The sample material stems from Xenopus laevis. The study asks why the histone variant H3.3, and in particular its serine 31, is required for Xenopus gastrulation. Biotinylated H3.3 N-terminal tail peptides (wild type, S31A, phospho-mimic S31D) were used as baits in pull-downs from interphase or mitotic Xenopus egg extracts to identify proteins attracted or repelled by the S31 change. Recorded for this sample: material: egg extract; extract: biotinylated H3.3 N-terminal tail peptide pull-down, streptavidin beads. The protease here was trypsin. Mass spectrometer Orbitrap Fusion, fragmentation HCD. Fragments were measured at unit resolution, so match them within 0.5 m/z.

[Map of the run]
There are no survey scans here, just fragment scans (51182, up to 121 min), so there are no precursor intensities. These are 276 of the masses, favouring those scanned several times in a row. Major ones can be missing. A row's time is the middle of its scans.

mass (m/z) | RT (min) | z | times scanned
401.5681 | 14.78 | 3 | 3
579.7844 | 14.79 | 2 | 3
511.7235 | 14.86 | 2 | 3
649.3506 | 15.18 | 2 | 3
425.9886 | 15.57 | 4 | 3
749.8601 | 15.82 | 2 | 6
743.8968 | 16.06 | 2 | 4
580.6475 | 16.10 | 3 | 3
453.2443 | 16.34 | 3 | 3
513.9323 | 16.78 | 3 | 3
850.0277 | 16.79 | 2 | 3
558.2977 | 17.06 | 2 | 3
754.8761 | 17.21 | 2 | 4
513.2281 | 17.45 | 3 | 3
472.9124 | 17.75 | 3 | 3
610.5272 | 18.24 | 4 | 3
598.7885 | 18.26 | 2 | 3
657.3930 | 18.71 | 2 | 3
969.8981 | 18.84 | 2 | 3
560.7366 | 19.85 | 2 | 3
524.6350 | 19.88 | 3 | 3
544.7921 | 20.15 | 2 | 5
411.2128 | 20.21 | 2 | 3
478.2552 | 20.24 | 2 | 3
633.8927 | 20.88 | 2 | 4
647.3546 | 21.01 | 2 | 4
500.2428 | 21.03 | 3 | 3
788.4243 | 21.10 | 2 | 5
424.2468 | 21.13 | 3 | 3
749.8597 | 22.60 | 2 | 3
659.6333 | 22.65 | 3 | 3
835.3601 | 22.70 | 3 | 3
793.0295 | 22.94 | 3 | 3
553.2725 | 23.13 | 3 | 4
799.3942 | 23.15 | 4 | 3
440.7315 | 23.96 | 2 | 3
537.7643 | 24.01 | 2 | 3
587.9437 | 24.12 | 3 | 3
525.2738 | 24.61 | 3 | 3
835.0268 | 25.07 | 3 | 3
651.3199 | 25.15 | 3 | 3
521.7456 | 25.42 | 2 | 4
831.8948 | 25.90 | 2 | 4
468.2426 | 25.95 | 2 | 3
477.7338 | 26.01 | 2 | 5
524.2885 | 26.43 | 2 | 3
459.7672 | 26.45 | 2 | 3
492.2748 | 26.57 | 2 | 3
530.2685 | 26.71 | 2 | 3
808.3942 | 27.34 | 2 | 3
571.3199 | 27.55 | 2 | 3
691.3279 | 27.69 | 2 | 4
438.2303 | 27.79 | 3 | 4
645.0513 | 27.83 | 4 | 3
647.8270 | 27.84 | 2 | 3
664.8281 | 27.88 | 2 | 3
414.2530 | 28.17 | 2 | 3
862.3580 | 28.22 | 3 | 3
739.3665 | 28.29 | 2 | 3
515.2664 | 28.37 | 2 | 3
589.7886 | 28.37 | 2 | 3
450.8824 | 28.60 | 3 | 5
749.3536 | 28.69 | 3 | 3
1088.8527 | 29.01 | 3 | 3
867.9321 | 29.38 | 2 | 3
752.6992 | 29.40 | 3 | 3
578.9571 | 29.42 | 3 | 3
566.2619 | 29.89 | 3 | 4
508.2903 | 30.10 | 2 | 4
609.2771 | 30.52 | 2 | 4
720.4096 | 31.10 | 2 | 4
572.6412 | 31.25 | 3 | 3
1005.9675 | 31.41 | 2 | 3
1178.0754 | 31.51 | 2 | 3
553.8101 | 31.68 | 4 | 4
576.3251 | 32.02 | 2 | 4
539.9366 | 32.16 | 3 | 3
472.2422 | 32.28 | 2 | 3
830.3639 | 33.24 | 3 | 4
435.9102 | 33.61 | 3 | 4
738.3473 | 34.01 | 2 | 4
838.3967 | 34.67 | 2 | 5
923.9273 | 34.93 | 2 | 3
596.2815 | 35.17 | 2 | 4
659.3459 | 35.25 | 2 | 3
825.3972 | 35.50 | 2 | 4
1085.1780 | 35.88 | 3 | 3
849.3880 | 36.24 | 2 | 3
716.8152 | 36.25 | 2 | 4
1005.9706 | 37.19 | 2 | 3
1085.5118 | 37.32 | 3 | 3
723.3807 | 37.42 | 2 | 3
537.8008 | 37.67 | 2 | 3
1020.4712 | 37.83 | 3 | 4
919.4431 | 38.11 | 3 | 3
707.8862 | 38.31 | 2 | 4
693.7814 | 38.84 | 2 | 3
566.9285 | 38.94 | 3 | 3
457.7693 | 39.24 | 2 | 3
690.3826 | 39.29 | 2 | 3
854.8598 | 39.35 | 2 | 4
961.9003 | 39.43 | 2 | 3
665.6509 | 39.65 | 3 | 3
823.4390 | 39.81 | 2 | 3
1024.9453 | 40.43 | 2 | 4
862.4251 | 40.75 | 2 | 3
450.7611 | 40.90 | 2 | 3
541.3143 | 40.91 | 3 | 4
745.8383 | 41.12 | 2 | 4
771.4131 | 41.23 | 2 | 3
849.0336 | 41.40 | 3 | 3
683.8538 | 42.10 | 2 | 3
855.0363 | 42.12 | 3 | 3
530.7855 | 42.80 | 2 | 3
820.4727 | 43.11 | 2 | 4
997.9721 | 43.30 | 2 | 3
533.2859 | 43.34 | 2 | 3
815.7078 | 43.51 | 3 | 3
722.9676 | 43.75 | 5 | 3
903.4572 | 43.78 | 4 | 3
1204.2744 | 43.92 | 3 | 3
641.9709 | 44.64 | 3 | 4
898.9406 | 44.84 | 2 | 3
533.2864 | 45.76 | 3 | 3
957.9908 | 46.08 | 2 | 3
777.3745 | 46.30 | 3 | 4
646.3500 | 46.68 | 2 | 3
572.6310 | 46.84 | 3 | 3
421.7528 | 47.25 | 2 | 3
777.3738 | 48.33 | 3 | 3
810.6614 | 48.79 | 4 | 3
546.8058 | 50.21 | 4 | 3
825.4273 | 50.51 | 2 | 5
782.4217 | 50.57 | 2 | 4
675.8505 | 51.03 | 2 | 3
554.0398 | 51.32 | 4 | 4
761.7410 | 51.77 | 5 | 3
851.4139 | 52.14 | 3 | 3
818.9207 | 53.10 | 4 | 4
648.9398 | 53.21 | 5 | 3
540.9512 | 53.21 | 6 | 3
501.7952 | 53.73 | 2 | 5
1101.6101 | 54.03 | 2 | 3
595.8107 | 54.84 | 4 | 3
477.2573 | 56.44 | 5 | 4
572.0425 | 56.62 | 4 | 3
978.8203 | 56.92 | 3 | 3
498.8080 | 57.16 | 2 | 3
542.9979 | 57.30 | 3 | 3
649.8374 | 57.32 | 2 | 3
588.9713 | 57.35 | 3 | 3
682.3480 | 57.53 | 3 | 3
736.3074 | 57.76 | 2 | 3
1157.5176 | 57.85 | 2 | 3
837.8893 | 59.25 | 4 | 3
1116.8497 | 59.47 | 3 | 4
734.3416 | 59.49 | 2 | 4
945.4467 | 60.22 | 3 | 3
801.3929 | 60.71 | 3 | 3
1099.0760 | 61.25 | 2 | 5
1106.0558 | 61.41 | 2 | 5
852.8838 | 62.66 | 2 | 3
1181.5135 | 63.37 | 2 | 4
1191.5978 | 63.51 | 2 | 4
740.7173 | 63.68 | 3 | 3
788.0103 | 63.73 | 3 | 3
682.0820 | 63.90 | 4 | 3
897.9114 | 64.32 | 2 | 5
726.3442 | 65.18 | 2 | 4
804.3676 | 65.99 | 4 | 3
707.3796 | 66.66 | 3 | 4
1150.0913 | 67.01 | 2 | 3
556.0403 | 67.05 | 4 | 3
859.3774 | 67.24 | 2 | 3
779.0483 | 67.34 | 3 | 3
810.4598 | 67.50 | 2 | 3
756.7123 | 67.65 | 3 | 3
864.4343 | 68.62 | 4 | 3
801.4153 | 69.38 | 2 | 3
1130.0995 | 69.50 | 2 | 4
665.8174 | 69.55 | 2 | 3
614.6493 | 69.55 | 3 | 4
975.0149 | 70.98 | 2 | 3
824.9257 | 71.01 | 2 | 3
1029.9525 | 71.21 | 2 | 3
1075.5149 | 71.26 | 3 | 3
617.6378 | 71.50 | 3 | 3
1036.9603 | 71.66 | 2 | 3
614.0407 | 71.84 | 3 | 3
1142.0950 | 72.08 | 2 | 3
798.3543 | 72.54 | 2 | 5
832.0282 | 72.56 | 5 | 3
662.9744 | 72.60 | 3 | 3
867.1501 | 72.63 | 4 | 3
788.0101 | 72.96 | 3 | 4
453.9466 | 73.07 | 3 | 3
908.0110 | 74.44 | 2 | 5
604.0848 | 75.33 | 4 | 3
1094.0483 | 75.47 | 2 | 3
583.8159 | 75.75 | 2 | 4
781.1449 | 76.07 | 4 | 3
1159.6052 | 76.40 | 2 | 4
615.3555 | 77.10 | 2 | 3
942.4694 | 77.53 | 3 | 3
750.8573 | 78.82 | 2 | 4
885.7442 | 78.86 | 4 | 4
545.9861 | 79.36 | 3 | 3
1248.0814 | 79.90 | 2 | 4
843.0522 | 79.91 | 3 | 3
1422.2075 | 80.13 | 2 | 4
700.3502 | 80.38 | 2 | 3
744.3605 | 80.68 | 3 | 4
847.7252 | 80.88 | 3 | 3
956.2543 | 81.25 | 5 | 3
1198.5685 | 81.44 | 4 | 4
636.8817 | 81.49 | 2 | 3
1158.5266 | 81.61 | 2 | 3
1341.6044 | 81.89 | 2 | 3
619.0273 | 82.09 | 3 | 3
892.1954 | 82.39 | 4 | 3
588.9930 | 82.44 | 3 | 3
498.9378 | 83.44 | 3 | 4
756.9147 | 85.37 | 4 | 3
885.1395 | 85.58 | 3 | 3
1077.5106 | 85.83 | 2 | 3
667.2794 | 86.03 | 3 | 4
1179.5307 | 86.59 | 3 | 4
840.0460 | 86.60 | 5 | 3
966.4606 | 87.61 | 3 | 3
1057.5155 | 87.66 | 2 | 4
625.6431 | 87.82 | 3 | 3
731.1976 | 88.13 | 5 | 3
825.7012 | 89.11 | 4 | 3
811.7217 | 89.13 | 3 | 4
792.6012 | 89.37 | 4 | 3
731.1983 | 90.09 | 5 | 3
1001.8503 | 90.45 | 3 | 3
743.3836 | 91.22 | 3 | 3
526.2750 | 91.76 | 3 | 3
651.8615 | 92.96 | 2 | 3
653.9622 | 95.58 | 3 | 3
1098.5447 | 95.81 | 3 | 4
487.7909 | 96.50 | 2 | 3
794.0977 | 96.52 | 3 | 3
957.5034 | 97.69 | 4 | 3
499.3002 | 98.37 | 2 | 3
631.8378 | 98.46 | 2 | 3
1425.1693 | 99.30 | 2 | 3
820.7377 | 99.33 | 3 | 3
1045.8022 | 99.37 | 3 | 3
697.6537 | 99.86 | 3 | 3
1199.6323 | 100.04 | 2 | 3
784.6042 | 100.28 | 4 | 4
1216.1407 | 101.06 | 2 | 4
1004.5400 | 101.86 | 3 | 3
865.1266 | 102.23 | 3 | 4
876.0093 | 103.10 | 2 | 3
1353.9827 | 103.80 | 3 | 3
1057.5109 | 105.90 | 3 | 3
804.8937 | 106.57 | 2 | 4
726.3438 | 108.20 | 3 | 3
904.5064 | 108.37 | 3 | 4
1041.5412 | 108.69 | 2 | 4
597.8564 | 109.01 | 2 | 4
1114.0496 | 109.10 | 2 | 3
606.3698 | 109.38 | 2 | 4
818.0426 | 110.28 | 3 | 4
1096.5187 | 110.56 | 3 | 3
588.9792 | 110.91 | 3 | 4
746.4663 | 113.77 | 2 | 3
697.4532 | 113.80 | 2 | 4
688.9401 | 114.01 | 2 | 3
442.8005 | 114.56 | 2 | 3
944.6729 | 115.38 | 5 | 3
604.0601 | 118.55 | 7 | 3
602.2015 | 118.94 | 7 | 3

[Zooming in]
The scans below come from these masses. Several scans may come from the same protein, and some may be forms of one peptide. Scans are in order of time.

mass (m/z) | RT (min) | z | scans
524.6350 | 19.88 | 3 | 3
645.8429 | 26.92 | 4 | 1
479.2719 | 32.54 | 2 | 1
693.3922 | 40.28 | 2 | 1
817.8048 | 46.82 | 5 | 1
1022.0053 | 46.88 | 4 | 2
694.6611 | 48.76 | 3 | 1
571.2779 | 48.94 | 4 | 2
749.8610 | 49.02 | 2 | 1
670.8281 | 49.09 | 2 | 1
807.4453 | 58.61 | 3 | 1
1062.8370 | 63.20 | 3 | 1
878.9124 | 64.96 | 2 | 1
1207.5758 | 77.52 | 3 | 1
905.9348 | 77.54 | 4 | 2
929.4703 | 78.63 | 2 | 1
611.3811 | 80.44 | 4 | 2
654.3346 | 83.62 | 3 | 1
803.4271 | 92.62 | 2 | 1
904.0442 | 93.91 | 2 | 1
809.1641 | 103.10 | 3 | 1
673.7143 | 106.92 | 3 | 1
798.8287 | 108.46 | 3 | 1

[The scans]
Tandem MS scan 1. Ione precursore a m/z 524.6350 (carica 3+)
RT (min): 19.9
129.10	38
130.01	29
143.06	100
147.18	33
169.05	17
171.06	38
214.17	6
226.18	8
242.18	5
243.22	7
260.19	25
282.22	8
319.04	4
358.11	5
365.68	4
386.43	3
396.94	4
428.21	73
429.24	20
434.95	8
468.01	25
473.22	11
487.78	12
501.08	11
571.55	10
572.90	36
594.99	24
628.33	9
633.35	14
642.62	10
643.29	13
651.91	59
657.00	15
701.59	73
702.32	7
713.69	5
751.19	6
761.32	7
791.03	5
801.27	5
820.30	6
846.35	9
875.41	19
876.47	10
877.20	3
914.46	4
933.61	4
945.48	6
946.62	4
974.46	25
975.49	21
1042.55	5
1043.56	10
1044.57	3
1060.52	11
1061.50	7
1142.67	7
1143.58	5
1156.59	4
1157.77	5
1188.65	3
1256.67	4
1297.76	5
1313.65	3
Proposed peptide: AVVNKDVFRDPALK 99%
What each peak is: 147.18 -> y(1), 260.19 -> y(2), 428.21 -> y(4), 846.35 -> y(7), 945.48 -> y(8), 473.22 -> y(8)++, 1060.52 -> y(9), 1188.65 -> y(10), 594.99 -> y(10)++, 651.91 -> y(11)++, 434.95 -> y(11)+++, 701.59 -> y(12)++, 468.01 -> y(12)+++, 501.08 -> y(13)+++, 171.06 -> b(2), 572.90 -> b(10)++, 657.00 -> b(12)++, 129.10 -> y(1)-H2O, 243.22 -> y(2)-NH3, 1042.55 -> y(9)-H2O, 1043.56 -> y(9)-NH3, 143.06 -> a(2), 643.29 -> y(11)-NH3++ or y(11)-H2O++, 429.24 -> y(4) isotope, 946.62 -> y(8) isotope, 1044.57 -> y(9)-NH3 isotope, 1061.50 -> y(9) isotope

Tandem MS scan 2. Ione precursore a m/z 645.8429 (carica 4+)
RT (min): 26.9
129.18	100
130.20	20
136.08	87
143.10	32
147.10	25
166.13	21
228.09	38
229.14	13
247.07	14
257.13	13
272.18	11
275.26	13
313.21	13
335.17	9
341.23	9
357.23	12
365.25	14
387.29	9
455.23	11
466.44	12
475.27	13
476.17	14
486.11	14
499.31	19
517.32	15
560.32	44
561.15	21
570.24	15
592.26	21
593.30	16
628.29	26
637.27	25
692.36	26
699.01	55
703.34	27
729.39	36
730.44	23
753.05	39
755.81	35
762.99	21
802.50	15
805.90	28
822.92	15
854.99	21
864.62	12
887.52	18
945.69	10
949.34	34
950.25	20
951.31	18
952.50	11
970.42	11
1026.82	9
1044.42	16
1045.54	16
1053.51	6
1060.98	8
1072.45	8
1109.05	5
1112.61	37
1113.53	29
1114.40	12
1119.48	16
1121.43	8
Proposed peptide: VKETAYYDTLGVKPNATPDEIKK 99%
What each peak is: 147.10 -> y(1), 275.26 -> y(2), 517.32 -> y(4), 729.39 -> y(6), 365.25 -> y(6)++, 1112.61 -> y(10), 699.01 -> y(13)++, 755.81 -> y(14)++, 805.90 -> y(15)++, 1026.82 -> y(18)++, 228.09 -> b(2), 357.23 -> b(3), 692.36 -> b(6), 970.42 -> b(8), 129.18 -> y(1)-H2O, 257.13 -> y(2)-H2O, 499.31 -> y(4)-H2O, 136.08 -> imm. Y, 1113.53 -> y(10) isotope

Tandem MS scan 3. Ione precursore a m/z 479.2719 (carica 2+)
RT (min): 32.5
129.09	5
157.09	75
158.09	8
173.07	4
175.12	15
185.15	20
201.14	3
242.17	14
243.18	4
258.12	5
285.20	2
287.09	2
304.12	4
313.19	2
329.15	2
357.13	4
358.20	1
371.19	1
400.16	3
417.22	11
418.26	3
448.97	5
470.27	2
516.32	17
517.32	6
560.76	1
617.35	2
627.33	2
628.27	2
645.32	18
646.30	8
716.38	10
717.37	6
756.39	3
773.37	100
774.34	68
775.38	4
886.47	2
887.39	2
Proposed peptide: ALGAEVLER 99%
What each peak is: 175.12 -> y(1), 304.12 -> y(2), 417.22 -> y(3), 516.32 -> y(4), 645.32 -> y(5), 716.38 -> y(6), 773.37 -> y(7), 886.47 -> y(8), 185.15 -> b(2), 242.17 -> b(3), 313.19 -> b(4), 287.09 -> y(2)-NH3, 400.16 -> y(3)-NH3, 627.33 -> y(5)-H2O, 756.39 -> y(7)-NH3, 157.09 -> a(2), 285.20 -> a(4), 470.27 -> prec-H2O++, 418.26 -> y(3) isotope, 517.32 -> y(4) isotope, 646.30 -> y(5) isotope, 717.37 -> y(6) isotope

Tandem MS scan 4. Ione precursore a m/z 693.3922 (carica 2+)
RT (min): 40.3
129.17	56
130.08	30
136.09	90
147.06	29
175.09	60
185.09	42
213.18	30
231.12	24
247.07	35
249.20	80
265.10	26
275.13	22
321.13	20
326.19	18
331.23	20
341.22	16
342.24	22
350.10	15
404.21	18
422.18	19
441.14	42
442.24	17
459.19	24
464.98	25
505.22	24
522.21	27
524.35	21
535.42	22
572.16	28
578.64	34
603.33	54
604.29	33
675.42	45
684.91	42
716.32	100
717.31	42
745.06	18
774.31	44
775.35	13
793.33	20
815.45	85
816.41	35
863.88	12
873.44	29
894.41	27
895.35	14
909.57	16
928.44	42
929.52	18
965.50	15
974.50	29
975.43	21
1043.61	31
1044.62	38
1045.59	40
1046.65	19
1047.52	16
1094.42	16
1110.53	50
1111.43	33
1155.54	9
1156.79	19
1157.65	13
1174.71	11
Proposed peptide: VLQATVVAVGEGSR 99%
What each peak is: 175.09 -> y(1), 505.22 -> y(5), 675.42 -> y(7), 774.31 -> y(8), 873.44 -> y(9), 974.50 -> y(10), 1045.59 -> y(11), 213.18 -> b(2), 341.22 -> b(3), 185.09 -> a(2), 775.35 -> y(8) isotope, 975.43 -> y(10) isotope, 1046.65 -> y(11) isotope

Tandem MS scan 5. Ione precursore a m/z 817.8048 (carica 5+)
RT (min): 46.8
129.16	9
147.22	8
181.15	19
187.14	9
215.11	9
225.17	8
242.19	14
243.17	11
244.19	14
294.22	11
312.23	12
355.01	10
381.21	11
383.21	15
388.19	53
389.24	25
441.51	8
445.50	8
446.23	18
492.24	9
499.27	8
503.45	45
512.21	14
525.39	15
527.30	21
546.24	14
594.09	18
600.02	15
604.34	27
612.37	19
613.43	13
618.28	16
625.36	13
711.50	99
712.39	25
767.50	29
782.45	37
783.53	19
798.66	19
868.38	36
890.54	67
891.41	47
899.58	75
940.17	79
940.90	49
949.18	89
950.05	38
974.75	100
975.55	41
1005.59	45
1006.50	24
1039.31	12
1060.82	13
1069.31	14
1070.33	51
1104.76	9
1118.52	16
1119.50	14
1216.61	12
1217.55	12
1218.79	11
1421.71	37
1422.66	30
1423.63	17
Proposed peptide: SSAHEIKDLHDNFTDSVLQPTISQPNQNSVAVSHPSGK 99%
What each peak is: 388.19 -> y(4), 525.39 -> y(5), 612.37 -> y(6), 782.45 -> y(8), 441.51 -> y(9)++, 1421.71 -> y(14), 974.75 -> y(19)++, 383.21 -> b(4), 512.21 -> b(5), 625.36 -> b(6), 868.38 -> b(8), 1118.52 -> b(10), 798.66 -> b(14)++, 899.58 -> b(16)++, 949.18 -> b(17)++, 1005.59 -> b(18)++, 129.16 -> y(1)-H2O, 187.14 -> y(2)-NH3, 711.50 -> y(7) or y(14)++, 783.53 -> y(8) isotope, 1119.50 -> b(10) isotope, 1422.66 -> y(14) isotope

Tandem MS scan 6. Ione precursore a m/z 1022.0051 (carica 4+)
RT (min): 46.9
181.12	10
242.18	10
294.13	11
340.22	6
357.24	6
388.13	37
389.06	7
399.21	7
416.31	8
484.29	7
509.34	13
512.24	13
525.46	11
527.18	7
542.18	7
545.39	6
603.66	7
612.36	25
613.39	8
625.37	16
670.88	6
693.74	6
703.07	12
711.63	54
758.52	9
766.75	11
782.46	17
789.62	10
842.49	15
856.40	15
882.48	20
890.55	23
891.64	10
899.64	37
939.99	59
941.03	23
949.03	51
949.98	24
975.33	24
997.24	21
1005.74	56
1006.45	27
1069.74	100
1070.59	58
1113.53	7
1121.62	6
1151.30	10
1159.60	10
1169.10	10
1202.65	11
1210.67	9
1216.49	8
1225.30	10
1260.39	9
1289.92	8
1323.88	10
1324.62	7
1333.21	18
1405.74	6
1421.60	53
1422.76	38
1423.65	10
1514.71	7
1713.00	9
The same neutral mass as scan 5, at another charge and at about the same time. Recurring here: scan 5's b(16)++, b(17)++, b(18)++, y(4), y(5), y(6), y(8) and y(14).
Proposed peptide: SSAHEIKDLHDNFTDSVLQPTISQPNQNSVAVSHPSGK 99%
What each peak is: 388.13 -> y(4), 525.46 -> y(5), 612.36 -> y(6), 782.46 -> y(8), 1210.67 -> y(12), 1324.62 -> y(13), 1421.60 -> y(14), 512.24 -> b(5), 625.37 -> b(6), 899.64 -> b(16)++, 949.03 -> b(17)++, 1005.74 -> b(18)++, 1069.74 -> b(19)++, 1225.30 -> b(22)++, 1159.60 -> b(21)-H2O++, 1323.88 -> b(24)-H2O++, 484.29 -> a(5), 711.63 -> y(14)++ or y(7), 389.06 -> y(4) isotope, 613.39 -> y(6) isotope, 1422.76 -> y(14) isotope

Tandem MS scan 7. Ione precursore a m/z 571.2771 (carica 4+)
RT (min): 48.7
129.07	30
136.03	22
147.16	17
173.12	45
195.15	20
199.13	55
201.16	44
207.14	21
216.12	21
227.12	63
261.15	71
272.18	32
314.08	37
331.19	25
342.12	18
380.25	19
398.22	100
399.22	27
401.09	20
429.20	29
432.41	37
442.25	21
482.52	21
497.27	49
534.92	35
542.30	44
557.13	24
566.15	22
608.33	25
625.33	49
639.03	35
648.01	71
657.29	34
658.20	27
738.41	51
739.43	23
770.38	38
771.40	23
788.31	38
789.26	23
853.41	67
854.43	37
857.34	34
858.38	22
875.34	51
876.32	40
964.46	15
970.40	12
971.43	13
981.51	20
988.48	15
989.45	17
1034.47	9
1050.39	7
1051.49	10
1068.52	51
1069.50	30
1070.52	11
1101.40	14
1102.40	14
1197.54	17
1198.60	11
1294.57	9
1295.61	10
Proposed peptide: ISFGHIDMSPESQDLQVHGGK 99%
What each peak is: 147.16 -> y(1), 261.15 -> y(3), 398.22 -> y(4), 497.27 -> y(5), 625.33 -> y(6), 738.41 -> y(7), 853.41 -> y(8), 981.51 -> y(9), 534.92 -> y(10)++, 1197.54 -> y(11), 1294.57 -> y(12), 648.01 -> y(12)++, 432.41 -> y(12)+++, 201.16 -> b(2), 542.30 -> b(5), 770.38 -> b(7), 988.48 -> b(9), 129.07 -> y(1)-H2O, 380.25 -> y(4)-H2O, 964.46 -> y(9)-NH3, 1050.39 -> y(10)-H2O, 1051.49 -> y(10)-NH3, 970.40 -> b(9)-H2O, 173.12 -> a(2), 1068.52 -> y(10) or b(20)++, 399.22 -> y(4) isotope, 739.43 -> y(7) isotope, 771.40 -> b(7) isotope, 854.43 -> y(8) isotope, 1198.60 -> y(11) isotope

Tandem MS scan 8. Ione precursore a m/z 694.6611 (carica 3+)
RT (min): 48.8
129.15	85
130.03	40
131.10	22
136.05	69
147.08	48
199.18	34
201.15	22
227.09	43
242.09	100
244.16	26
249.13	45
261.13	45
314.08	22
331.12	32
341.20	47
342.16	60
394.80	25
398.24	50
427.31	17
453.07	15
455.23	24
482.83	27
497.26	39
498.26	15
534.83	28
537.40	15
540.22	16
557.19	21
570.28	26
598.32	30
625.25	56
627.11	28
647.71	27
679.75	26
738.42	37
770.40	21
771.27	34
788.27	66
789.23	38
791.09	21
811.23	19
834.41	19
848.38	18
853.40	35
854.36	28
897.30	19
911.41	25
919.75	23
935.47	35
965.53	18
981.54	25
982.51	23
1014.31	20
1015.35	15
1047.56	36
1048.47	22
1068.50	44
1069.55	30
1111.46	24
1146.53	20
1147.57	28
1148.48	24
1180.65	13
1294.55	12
Against scan 7, this peptide measures about 200.12 Da lighter. The peaks in common include that scan's y(5), y(6), y(7), y(8), y(9), y(10)++, y(12) and y(12)++. Shifted by that mass: scan 7's b(5) to 342.16 (b(3) here), b(7) to 570.28 (b(5) here), b(9) to 788.27 (b(7) here).
Proposed peptide: FGHIDMSPESQDLQVHGGK 99%
What each peak is: 147.08 -> y(1), 261.13 -> y(3), 398.24 -> y(4), 497.26 -> y(5), 249.13 -> y(5)++, 625.25 -> y(6), 738.42 -> y(7), 853.40 -> y(8), 981.54 -> y(9), 1068.50 -> y(10), 534.83 -> y(10)++, 1294.55 -> y(12), 647.71 -> y(12)++, 342.16 -> b(3), 455.23 -> b(4), 570.28 -> b(5), 788.27 -> b(7), 394.80 -> b(7)++, 1014.31 -> b(9), 911.41 -> b(16)++, 129.15 -> y(1)-H2O, 244.16 -> y(3)-NH3, 314.08 -> a(3), 427.31 -> y(8)++ or a(4), 498.26 -> y(5) isotope, 789.23 -> b(7) isotope, 1015.35 -> b(9) isotope, 1069.55 -> y(10) isotope

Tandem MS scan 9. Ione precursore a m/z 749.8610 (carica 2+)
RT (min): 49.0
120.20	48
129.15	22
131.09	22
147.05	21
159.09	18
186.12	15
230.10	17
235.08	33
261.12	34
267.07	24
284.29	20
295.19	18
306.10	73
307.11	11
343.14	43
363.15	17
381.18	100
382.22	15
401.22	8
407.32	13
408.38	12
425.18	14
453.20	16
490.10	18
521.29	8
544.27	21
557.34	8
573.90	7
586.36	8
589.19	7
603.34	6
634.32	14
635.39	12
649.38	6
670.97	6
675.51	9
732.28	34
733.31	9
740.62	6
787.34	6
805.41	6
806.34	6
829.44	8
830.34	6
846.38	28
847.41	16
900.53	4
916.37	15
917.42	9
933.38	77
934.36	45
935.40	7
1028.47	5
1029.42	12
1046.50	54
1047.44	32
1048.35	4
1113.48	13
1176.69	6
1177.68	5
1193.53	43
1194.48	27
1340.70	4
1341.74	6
Proposed peptide: SAFFLSNGMYPHK 99%
What each peak is: 147.05 -> y(1), 284.29 -> y(2), 381.18 -> y(3), 544.27 -> y(4), 732.28 -> y(6), 846.38 -> y(7), 933.38 -> y(8), 1046.50 -> y(9), 1193.53 -> y(10), 1340.70 -> y(11), 670.97 -> y(11)++, 159.09 -> b(2), 306.10 -> b(3), 453.20 -> b(4), 129.15 -> y(1)-H2O, 267.07 -> y(2)-NH3, 363.15 -> y(3)-H2O, 829.44 -> y(7)-NH3, 916.37 -> y(8)-NH3, 1028.47 -> y(9)-H2O, 1029.42 -> y(9)-NH3, 131.09 -> a(2), 425.18 -> a(4), 120.20 -> imm. F, 382.22 -> y(3) isotope, 733.31 -> y(6) isotope, 847.41 -> y(7) isotope, 917.42 -> y(8)-NH3 isotope, 934.36 -> y(8) isotope, 1047.44 -> y(9) isotope, 1194.48 -> y(10) isotope

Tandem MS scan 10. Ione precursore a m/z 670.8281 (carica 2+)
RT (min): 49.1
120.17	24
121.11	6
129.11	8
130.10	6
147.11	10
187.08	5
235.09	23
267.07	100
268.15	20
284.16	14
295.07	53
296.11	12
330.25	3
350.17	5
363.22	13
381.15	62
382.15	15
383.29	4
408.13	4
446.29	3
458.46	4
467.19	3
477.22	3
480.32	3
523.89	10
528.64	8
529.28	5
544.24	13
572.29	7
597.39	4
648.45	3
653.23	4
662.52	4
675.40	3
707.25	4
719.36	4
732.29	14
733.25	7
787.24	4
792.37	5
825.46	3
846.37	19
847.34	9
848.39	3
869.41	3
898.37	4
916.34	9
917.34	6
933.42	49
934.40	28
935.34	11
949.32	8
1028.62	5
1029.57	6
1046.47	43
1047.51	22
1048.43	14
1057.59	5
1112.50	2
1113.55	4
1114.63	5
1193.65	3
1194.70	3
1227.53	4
Relative to scan 9, this peptide measures about 158.07 Da lighter. The peaks in common include scan 9's y(2), y(3), y(4), y(6), y(7), y(8), y(9) and y(10). Moved by the same mass: scan 9's b(4) to 295.07 (b(2) here).
Proposed peptide: FFLSNGMYPHK 99%
What each peak is: 147.11 -> y(1), 284.16 -> y(2), 381.15 -> y(3), 544.24 -> y(4), 675.40 -> y(5), 732.29 -> y(6), 846.37 -> y(7), 933.42 -> y(8), 1046.47 -> y(9), 523.89 -> y(9)++, 1193.65 -> y(10), 597.39 -> y(10)++, 295.07 -> b(2), 408.13 -> b(3), 1057.59 -> b(9), 129.11 -> y(1)-H2O, 363.22 -> y(3)-H2O, 916.34 -> y(8)-NH3, 1028.62 -> y(9)-H2O, 477.22 -> b(4)-H2O, 267.07 -> a(2), 382.15 -> y(3) isotope, 733.25 -> y(6) isotope, 847.34 -> y(7) isotope, 917.34 -> y(8)-NH3 isotope, 934.40 -> y(8) isotope, 1047.51 -> y(9) isotope, 1194.70 -> y(10) isotope

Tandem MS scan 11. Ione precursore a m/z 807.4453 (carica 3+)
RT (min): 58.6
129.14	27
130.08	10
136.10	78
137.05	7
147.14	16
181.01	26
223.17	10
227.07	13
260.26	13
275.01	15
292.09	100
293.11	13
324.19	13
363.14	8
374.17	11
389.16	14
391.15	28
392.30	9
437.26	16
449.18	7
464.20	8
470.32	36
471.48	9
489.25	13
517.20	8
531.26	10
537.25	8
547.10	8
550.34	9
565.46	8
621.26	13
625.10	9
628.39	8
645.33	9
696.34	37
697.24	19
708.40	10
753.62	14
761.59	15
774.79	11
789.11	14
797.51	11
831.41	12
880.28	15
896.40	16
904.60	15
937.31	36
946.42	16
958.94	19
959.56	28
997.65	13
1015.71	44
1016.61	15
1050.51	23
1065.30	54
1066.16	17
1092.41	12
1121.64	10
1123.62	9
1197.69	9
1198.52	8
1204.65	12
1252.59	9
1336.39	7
Proposed peptide: YQVLSAVHTHSSITSIPEPLLK 99%
What each peak is: 147.14 -> y(1), 260.26 -> y(2), 470.32 -> y(4), 696.34 -> y(6), 896.40 -> y(8), 449.18 -> y(8)++, 997.65 -> y(9), 1197.69 -> y(11), 958.94 -> y(18)++, 1015.71 -> y(19)++, 1065.30 -> y(20)++, 292.09 -> b(2), 391.15 -> b(3), 129.14 -> y(1)-H2O, 275.01 -> b(2)-NH3, 374.17 -> b(3)-NH3, 797.51 -> b(15)-H2O++, 363.14 -> a(3), 136.10 -> imm. Y, 392.30 -> b(3) isotope, 471.48 -> y(4) isotope, 697.24 -> y(6) isotope, 1198.52 -> y(11) isotope

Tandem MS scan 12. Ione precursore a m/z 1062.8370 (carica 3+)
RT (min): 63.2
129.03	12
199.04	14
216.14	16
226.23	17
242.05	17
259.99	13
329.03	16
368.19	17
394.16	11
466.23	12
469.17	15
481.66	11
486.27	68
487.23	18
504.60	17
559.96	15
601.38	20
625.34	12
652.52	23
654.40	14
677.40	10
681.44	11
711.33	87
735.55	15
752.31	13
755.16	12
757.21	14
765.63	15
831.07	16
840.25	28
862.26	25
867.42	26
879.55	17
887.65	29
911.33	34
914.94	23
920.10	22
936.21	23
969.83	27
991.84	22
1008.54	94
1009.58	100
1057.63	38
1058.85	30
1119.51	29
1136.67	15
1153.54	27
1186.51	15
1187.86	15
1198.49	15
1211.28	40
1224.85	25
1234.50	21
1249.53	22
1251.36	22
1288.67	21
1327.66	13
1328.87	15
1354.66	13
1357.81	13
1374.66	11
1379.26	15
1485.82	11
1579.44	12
Proposed peptide: TSAYESIDQHDNFTDNVLQPTVPQPNQK 90%
What each peak is: 486.27 -> y(4), 711.33 -> y(6), 911.33 -> y(8), 1008.54 -> y(9), 1136.67 -> y(10), 1249.53 -> y(11), 625.34 -> y(11)++, 840.25 -> y(15)++, 259.99 -> b(3), 752.31 -> b(7), 867.42 -> b(8), 681.44 -> b(12)++, 920.10 -> b(16)++, 129.03 -> y(1)-H2O, 469.17 -> y(4)-NH3, 1119.51 -> y(10)-NH3, 831.07 -> y(15)-H2O++, 242.05 -> b(3)-H2O, 487.23 -> y(4) isotope

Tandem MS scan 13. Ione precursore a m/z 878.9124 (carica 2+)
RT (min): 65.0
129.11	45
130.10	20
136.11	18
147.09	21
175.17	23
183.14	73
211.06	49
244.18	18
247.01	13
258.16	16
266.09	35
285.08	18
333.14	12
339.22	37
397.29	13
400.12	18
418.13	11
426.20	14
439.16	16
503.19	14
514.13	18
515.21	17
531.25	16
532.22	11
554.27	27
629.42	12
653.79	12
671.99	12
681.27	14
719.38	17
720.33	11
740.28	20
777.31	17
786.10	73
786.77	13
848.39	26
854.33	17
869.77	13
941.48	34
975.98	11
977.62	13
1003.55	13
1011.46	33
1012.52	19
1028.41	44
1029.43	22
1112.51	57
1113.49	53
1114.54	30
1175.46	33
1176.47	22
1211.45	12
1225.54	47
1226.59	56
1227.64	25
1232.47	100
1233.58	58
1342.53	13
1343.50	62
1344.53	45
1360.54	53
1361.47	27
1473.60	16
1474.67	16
Proposed peptide: VSPIQGFSSNWDYEK 99%
What each peak is: 147.09 -> y(1), 439.16 -> y(3), 740.28 -> y(5), 854.33 -> y(6), 941.48 -> y(7), 1028.41 -> y(8), 1175.46 -> y(9), 1232.47 -> y(10), 1360.54 -> y(11), 681.27 -> y(11)++, 1473.60 -> y(12), 786.10 -> y(13)++, 397.29 -> b(4), 129.11 -> y(1)-H2O, 258.16 -> y(2)-H2O, 1342.53 -> y(11)-H2O, 1343.50 -> y(11)-NH3, 266.09 -> b(3)-H2O, 554.27 -> y(4) or a(6), 869.77 -> prec-H2O++, 136.11 -> imm. Y, 1029.43 -> y(8) isotope, 1176.47 -> y(9) isotope, 1233.58 -> y(10) isotope, 1344.53 -> y(11)-NH3 isotope, 1361.47 -> y(11) isotope, 1474.67 -> y(12) isotope

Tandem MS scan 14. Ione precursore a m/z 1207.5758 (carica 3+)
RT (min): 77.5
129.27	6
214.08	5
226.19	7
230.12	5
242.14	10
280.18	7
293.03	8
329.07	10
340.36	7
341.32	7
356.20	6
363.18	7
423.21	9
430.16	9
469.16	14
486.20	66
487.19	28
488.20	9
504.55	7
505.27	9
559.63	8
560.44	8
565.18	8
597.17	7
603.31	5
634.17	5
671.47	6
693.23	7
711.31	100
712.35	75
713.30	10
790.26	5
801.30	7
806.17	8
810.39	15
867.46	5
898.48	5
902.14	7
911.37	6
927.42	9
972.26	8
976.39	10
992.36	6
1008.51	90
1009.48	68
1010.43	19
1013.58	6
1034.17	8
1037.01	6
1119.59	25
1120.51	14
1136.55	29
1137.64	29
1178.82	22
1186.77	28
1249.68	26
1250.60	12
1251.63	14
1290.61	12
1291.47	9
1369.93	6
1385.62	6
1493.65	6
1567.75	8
Proposed peptide: TSAYESIDQHGTLYDNFTDNVLQPTVPQPNQK 90%
What each peak is: 486.20 -> y(4), 711.31 -> y(6), 356.20 -> y(6)++, 810.39 -> y(7), 911.37 -> y(8), 1008.51 -> y(9), 505.27 -> y(9)++, 1136.55 -> y(10), 1249.68 -> y(11), 423.21 -> b(4), 867.46 -> b(8), 1290.61 -> b(12), 898.48 -> b(16)++, 972.26 -> b(17)++, 1186.77 -> b(21)++, 469.16 -> y(4)-NH3, 597.17 -> y(5)-NH3, 1119.59 -> y(10)-NH3, 242.14 -> b(3)-H2O, 1385.62 -> b(13)-H2O, 1013.58 -> b(18)-H2O++, 487.19 -> y(4) isotope, 1009.48 -> y(9) isotope, 1120.51 -> y(10)-NH3 isotope, 1250.60 -> y(11) isotope, 1291.47 -> b(12) isotope

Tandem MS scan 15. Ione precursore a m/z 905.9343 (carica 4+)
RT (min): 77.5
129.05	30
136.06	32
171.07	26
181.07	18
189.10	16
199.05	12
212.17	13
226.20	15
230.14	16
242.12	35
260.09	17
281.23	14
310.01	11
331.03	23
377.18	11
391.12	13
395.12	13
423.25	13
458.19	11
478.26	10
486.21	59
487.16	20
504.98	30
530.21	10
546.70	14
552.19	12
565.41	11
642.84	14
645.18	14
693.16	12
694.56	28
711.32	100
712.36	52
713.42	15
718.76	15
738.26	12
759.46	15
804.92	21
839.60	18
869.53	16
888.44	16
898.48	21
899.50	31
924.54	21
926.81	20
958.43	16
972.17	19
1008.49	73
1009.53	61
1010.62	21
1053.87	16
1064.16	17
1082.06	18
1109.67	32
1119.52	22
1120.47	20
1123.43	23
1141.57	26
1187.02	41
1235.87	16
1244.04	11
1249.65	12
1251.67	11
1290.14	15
Same neutral mass as scan 14, at another charge and at about the same time. Shared peaks include scan 14's b(4), b(16)++, b(17)++, y(4), y(6), y(9), y(9)++ and y(11).
Proposed peptide: TSAYESIDQHGTLYDNFTDNVLQPTVPQPNQK 90%
What each peak is: 486.21 -> y(4), 711.32 -> y(6), 1008.49 -> y(9), 504.98 -> y(9)++, 1249.65 -> y(11), 1109.67 -> y(19)++, 189.10 -> b(2), 260.09 -> b(3), 423.25 -> b(4), 552.19 -> b(5), 898.48 -> b(16)++, 972.17 -> b(17)++, 129.05 -> y(1)-H2O, 1119.52 -> y(10)-NH3, 171.07 -> b(2)-H2O, 242.12 -> b(3)-H2O, 395.12 -> a(4), 136.06 -> imm. Y, 487.16 -> y(4) isotope, 712.36 -> y(6) isotope

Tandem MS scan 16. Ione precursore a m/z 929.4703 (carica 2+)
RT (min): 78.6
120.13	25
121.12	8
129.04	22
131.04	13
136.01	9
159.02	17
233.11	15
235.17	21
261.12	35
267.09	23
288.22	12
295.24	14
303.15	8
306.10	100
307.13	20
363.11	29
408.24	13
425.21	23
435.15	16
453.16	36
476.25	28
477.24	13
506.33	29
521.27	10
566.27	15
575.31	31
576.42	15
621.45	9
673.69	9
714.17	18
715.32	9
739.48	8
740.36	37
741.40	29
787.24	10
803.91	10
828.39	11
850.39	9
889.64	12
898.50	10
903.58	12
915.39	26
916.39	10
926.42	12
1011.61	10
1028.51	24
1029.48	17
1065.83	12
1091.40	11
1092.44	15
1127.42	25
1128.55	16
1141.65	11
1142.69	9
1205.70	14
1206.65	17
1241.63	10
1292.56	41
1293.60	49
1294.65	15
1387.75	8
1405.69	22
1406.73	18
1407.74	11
Compared with scan 9, this peptide measures about 359.22 Da heavier. Recurring here: scan 9's b(2), b(3) and b(4). Moved by the same mass: scan 9's y(1) to 506.33 (y(4) here), y(3) to 740.36 (y(6) here), y(4) to 903.58 (y(7) here), y(6) to 1091.40 (y(9) here), y(7) to 1205.70 (y(10) here).
Proposed peptide: SAFFLSNGMYPHKLVF 99%
What each peak is: 506.33 -> y(4), 740.36 -> y(6), 903.58 -> y(7), 1091.40 -> y(9), 1205.70 -> y(10), 1292.56 -> y(11), 1405.69 -> y(12), 850.39 -> y(14)++, 159.02 -> b(2), 306.10 -> b(3), 453.16 -> b(4), 566.27 -> b(5), 435.15 -> b(4)-H2O, 131.04 -> a(2), 425.21 -> a(4), 120.13 -> imm. F, 136.01 -> imm. Y, 1406.73 -> y(12) isotope

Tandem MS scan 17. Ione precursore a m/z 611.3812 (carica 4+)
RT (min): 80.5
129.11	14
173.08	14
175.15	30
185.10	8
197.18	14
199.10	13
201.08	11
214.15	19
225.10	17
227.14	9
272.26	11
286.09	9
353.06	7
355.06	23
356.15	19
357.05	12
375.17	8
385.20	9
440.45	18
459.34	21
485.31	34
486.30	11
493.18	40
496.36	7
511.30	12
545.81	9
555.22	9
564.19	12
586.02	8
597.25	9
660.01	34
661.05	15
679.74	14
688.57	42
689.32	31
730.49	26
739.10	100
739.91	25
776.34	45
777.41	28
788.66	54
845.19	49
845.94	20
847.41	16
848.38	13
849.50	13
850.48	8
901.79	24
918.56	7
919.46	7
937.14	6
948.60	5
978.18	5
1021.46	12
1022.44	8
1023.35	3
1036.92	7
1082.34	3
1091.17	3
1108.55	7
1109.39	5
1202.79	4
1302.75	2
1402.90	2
Proposed peptide: QLQTGLLLVTGPLAINRIPLRR 90%
What each peak is: 175.15 -> y(1), 1108.55 -> y(9), 660.01 -> y(11)++, 440.45 -> y(11)+++, 688.57 -> y(12)++, 459.34 -> y(12)+++, 739.10 -> y(13)++, 493.18 -> y(13)+++, 788.66 -> y(14)++, 845.19 -> y(15)++, 901.79 -> y(16)++, 225.10 -> b(2)-NH3, 353.06 -> b(3)-NH3, 511.30 -> b(5)-NH3, 849.50 -> b(8)-H2O, 948.60 -> b(9)-H2O, 214.15 -> a(2), 1109.39 -> y(9) isotope

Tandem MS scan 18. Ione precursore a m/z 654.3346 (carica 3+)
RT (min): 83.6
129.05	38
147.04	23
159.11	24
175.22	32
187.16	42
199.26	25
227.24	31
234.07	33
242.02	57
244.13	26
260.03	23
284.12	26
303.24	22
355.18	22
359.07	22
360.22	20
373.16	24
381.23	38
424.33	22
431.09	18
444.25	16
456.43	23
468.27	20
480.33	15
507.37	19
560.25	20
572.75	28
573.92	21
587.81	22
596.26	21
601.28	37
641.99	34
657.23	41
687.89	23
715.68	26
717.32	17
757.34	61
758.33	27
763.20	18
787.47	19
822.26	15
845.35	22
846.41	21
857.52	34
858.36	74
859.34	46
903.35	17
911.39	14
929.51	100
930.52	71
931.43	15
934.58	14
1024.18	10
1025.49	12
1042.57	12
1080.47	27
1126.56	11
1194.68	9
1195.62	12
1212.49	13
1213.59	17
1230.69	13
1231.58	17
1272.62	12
Proposed peptide: ASTLSTAVSTLATTGMSFSK 99%
What each peak is: 147.04 -> y(1), 234.07 -> y(2), 381.23 -> y(3), 468.27 -> y(4), 757.34 -> y(7), 858.36 -> y(8), 929.51 -> y(9), 1042.57 -> y(10), 572.75 -> y(11)++, 1230.69 -> y(12), 159.11 -> b(2), 260.03 -> b(3), 373.16 -> b(4), 187.16 -> b(4)++, 129.05 -> y(1)-H2O, 911.39 -> y(9)-H2O, 1025.49 -> y(10)-NH3, 1126.56 -> y(11)-NH3, 1213.59 -> y(12)-NH3, 242.02 -> b(3)-H2O, 355.18 -> b(4)-H2O, 758.33 -> y(7) isotope, 859.34 -> y(8) isotope, 930.52 -> y(9) isotope

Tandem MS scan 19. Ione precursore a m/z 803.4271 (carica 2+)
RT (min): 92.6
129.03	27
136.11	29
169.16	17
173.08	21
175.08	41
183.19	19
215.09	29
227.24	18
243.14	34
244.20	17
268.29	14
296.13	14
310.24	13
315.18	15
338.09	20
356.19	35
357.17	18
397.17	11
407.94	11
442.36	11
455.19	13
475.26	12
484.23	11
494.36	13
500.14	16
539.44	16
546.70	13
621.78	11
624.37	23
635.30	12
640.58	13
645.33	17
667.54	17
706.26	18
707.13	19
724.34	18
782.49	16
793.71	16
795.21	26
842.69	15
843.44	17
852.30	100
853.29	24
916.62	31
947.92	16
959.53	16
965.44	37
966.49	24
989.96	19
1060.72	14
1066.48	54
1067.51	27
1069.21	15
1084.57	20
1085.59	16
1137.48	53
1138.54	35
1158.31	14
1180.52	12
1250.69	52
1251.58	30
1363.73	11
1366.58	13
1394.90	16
Proposed peptide: ELLLATIGEQFTDR 99%
What each peak is: 175.08 -> y(1), 852.30 -> y(7), 965.44 -> y(8), 1066.48 -> y(9), 1137.48 -> y(10), 1250.69 -> y(11), 1363.73 -> y(12), 243.14 -> b(2), 356.19 -> b(3), 338.09 -> b(3)-H2O, 215.09 -> a(2), 853.29 -> y(7) isotope, 966.49 -> y(8) isotope, 1067.51 -> y(9) isotope, 1138.54 -> y(10) isotope, 1251.58 -> y(11) isotope

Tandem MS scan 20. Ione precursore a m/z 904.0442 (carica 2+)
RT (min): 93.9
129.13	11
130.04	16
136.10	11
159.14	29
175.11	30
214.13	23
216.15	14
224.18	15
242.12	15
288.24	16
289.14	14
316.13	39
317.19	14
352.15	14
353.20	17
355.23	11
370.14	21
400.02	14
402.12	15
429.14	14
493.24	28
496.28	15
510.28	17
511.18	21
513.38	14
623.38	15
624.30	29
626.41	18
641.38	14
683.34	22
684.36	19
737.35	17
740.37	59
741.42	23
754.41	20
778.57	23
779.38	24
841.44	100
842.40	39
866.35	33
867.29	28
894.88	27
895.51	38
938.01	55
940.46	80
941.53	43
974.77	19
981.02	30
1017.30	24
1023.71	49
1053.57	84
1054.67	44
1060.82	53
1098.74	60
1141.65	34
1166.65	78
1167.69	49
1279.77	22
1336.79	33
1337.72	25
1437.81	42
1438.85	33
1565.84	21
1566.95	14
Proposed peptide: QLQTGLLLVTGPLAINR 99%
What each peak is: 175.11 -> y(1), 289.14 -> y(2), 402.12 -> y(3), 683.34 -> y(6), 740.37 -> y(7), 841.44 -> y(8), 940.46 -> y(9), 1053.57 -> y(10), 1166.65 -> y(11), 1279.77 -> y(12), 1336.79 -> y(13), 1437.81 -> y(14), 1565.84 -> y(15), 242.12 -> b(2), 370.14 -> b(3), 641.38 -> b(6), 754.41 -> b(7), 224.18 -> b(2)-H2O, 352.15 -> b(3)-H2O, 353.20 -> b(3)-NH3, 510.28 -> b(5)-H2O, 511.18 -> b(5)-NH3, 623.38 -> b(6)-H2O, 624.30 -> b(6)-NH3, 737.35 -> b(7)-NH3, 214.13 -> a(2), 894.88 -> prec-H2O++, 741.42 -> y(7) isotope, 842.40 -> y(8) isotope, 941.53 -> y(9) isotope, 1054.67 -> y(10) isotope, 1167.69 -> y(11) isotope, 1337.72 -> y(13) isotope, 1438.85 -> y(14) isotope, 1566.95 -> y(15) isotope

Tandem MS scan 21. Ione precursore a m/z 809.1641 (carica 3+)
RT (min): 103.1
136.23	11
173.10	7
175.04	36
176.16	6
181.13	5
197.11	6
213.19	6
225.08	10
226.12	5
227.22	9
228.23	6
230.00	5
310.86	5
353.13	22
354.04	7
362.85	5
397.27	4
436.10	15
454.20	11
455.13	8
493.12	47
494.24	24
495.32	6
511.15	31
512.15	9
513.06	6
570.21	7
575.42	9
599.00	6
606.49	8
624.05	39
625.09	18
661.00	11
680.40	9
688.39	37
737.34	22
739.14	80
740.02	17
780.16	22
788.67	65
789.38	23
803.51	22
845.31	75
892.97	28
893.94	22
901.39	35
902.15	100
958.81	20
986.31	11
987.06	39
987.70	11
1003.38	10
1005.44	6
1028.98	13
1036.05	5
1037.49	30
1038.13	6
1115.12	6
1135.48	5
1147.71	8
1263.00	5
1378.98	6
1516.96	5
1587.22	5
Compared with scan 17, the neutral mass is about 17.03 Da lighter. Recurring here: scan 17's y(1), y(12)++, y(13)++, y(14)++, y(15)++ and y(16)++.
Proposed peptide: [Gln->pyro-Glu]-QLQTGLLLVTGPLAINRIPLRR 99%
What each peak is: 175.04 -> y(1), 688.39 -> y(12)++, 739.14 -> y(13)++, 788.67 -> y(14)++, 845.31 -> y(15)++, 901.39 -> y(16)++, 987.06 -> y(18)++, 225.08 -> b(2), 353.13 -> b(3), 454.20 -> b(4), 511.15 -> b(5), 737.34 -> b(7), 436.10 -> b(4)-H2O, 197.11 -> a(2), 493.12 -> b(5)-H2O or y(13)+++, 892.97 -> y(16)-NH3++ or y(16)-H2O++, 1037.49 -> y(8) or y(19)++, 354.04 -> b(3) isotope, 512.15 -> b(5) isotope

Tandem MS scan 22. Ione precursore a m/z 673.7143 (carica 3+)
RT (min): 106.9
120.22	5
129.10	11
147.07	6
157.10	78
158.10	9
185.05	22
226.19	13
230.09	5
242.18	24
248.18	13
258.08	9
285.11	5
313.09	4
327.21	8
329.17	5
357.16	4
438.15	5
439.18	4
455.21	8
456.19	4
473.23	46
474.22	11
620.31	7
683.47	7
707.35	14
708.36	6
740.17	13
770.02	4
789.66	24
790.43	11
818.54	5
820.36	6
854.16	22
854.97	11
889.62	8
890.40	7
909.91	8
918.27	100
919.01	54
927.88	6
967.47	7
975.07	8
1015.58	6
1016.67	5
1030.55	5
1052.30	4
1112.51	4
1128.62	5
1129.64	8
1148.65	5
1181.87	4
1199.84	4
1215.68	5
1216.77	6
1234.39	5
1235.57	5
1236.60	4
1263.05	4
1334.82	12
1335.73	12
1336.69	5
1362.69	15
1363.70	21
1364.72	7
Against scan 3, this peptide measures about 1061.59 Da heavier. Recurring here: that scan's b(2), b(3) and b(4).
Proposed peptide: ALGAEVLERLFLSFPQTK 99%
What each peak is: 147.07 -> y(1), 248.18 -> y(2), 473.23 -> y(4), 620.31 -> y(5), 707.35 -> y(6), 820.36 -> y(7), 967.47 -> y(8), 683.47 -> y(11)++, 740.17 -> y(12)++, 789.66 -> y(13)++, 854.16 -> y(14)++, 889.62 -> y(15)++, 918.27 -> y(16)++, 185.05 -> b(2), 242.18 -> b(3), 313.09 -> b(4), 129.10 -> y(1)-H2O, 230.09 -> y(2)-H2O, 455.21 -> y(4)-H2O, 157.10 -> a(2), 474.22 -> y(4) isotope, 708.36 -> y(6) isotope

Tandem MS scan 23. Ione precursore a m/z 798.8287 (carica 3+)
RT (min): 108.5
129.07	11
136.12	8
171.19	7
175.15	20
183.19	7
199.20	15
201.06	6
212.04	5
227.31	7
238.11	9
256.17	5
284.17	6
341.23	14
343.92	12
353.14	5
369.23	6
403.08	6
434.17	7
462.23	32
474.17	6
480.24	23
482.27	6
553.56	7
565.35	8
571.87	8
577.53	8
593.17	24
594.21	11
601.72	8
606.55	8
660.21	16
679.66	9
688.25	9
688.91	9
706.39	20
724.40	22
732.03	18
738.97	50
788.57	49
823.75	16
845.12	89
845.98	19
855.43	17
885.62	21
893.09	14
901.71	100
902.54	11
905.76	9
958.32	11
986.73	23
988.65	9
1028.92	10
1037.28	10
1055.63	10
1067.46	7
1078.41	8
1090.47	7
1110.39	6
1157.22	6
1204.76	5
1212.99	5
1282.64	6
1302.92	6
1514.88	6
Proposed peptide: [Gln->pyro-Glu]-QLPTGLLLVTGPLAINRIPLRR 90%
What each peak is: 175.15 -> y(1), 660.21 -> y(11)++, 688.91 -> y(12)++, 738.97 -> y(13)++, 788.57 -> y(14)++, 845.12 -> y(15)++, 901.71 -> y(16)++, 601.72 -> y(16)+++, 958.32 -> y(17)++, 986.73 -> y(18)++, 1037.28 -> y(19)++, 724.40 -> y(20)+++, 480.24 -> b(5), 593.17 -> b(6), 706.39 -> b(7), 679.66 -> b(14)++, 1204.76 -> y(10)-NH3, 462.23 -> b(5)-H2O, 565.35 -> a(6), 594.21 -> b(6) isotope

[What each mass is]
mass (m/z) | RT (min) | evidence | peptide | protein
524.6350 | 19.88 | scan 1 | AVVNKDVFRDPALK | rpl27.L
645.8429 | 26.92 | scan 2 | VKETAYYDTLGVKPNATPDEIKK | dnaja4.L
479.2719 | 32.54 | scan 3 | ALGAEVLER | MGC82602 protein (Q6GPU5)
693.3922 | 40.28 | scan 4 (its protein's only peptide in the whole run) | VLQATVVAVGEGSR | hspe1.S (rests on one peptide)
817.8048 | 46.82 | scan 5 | SSAHEIKDLHDNFTDSVLQPTISQPNQNSVAVSHPSGK | a variant or close relative of picalml.L
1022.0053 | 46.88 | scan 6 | SSAHEIKDLHDNFTDSVLQPTISQPNQNSVAVSHPSGK | a variant or close relative of picalml.L
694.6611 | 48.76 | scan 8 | FGHIDMSPESQDLQVHGGK | MGC82602 protein (Q6GPU5)
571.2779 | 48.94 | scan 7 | ISFGHIDMSPESQDLQVHGGK | MGC82602 protein (Q6GPU5)
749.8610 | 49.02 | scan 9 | SAFFLSNGMYPHK | rpl6.L
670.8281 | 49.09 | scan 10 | FFLSNGMYPHK | rpl6.L
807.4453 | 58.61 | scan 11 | YQVLSAVHTHSSITSIPEPLLK | aimp2.L
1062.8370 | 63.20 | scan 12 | TSAYESIDQHDNFTDNVLQPTVPQPNQK | a variant or close relative of picalml.L
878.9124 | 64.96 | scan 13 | VSPIQGFSSNWDYEK | Cytochrome c oxidase subunit 4 (A0A974H0J7)
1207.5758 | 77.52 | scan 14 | TSAYESIDQHGTLYDNFTDNVLQPTVPQPNQK | picalml.L
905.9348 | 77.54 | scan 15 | TSAYESIDQHGTLYDNFTDNVLQPTVPQPNQK | picalml.L
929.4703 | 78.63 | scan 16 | SAFFLSNGMYPHKLVF | rpl6.L
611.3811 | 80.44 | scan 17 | QLQTGLLLVTGPLAINRIPLRR | rpl6.L
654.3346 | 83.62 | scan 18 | ASTLSTAVSTLATTGMSFSK | a variant or close relative of picalml.L
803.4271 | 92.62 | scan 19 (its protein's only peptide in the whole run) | ELLLATIGEQFTDR | eif4e3-a (rests on one peptide)
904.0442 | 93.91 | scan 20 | QLQTGLLLVTGPLAINR | rpl6.L
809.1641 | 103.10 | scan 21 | [Gln->pyro-Glu]-QLQTGLLLVTGPLAINRIPLRR | rpl6.L
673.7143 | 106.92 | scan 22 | ALGAEVLERLFLSFPQTK | MGC82602 protein (Q6GPU5)
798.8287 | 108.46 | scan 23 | [Gln->pyro-Glu]-QLPTGLLLVTGPLAINRIPLRR | a variant or close relative of rpl6.L

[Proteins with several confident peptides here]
- Scans 3, 7, 8 and 22: 4 peptides of MGC82602 protein (MGC82602, Q6GPU5). These scans cover residues 24-62 of its 142 residues.
- Scans 5, 6, 12, 14, 15 and 18: 4 peptides of Phosphatidylinositol-binding clathrin assembly protein (picalml.L, A0A8J1LHX3) or of its close relatives.
- Scans 9, 10, 16, 17, 20, 21 and 23: 6 peptides of 60S ribosomal protein L6 (rpl6.L, A0A1L8I1W4) or of its close relatives.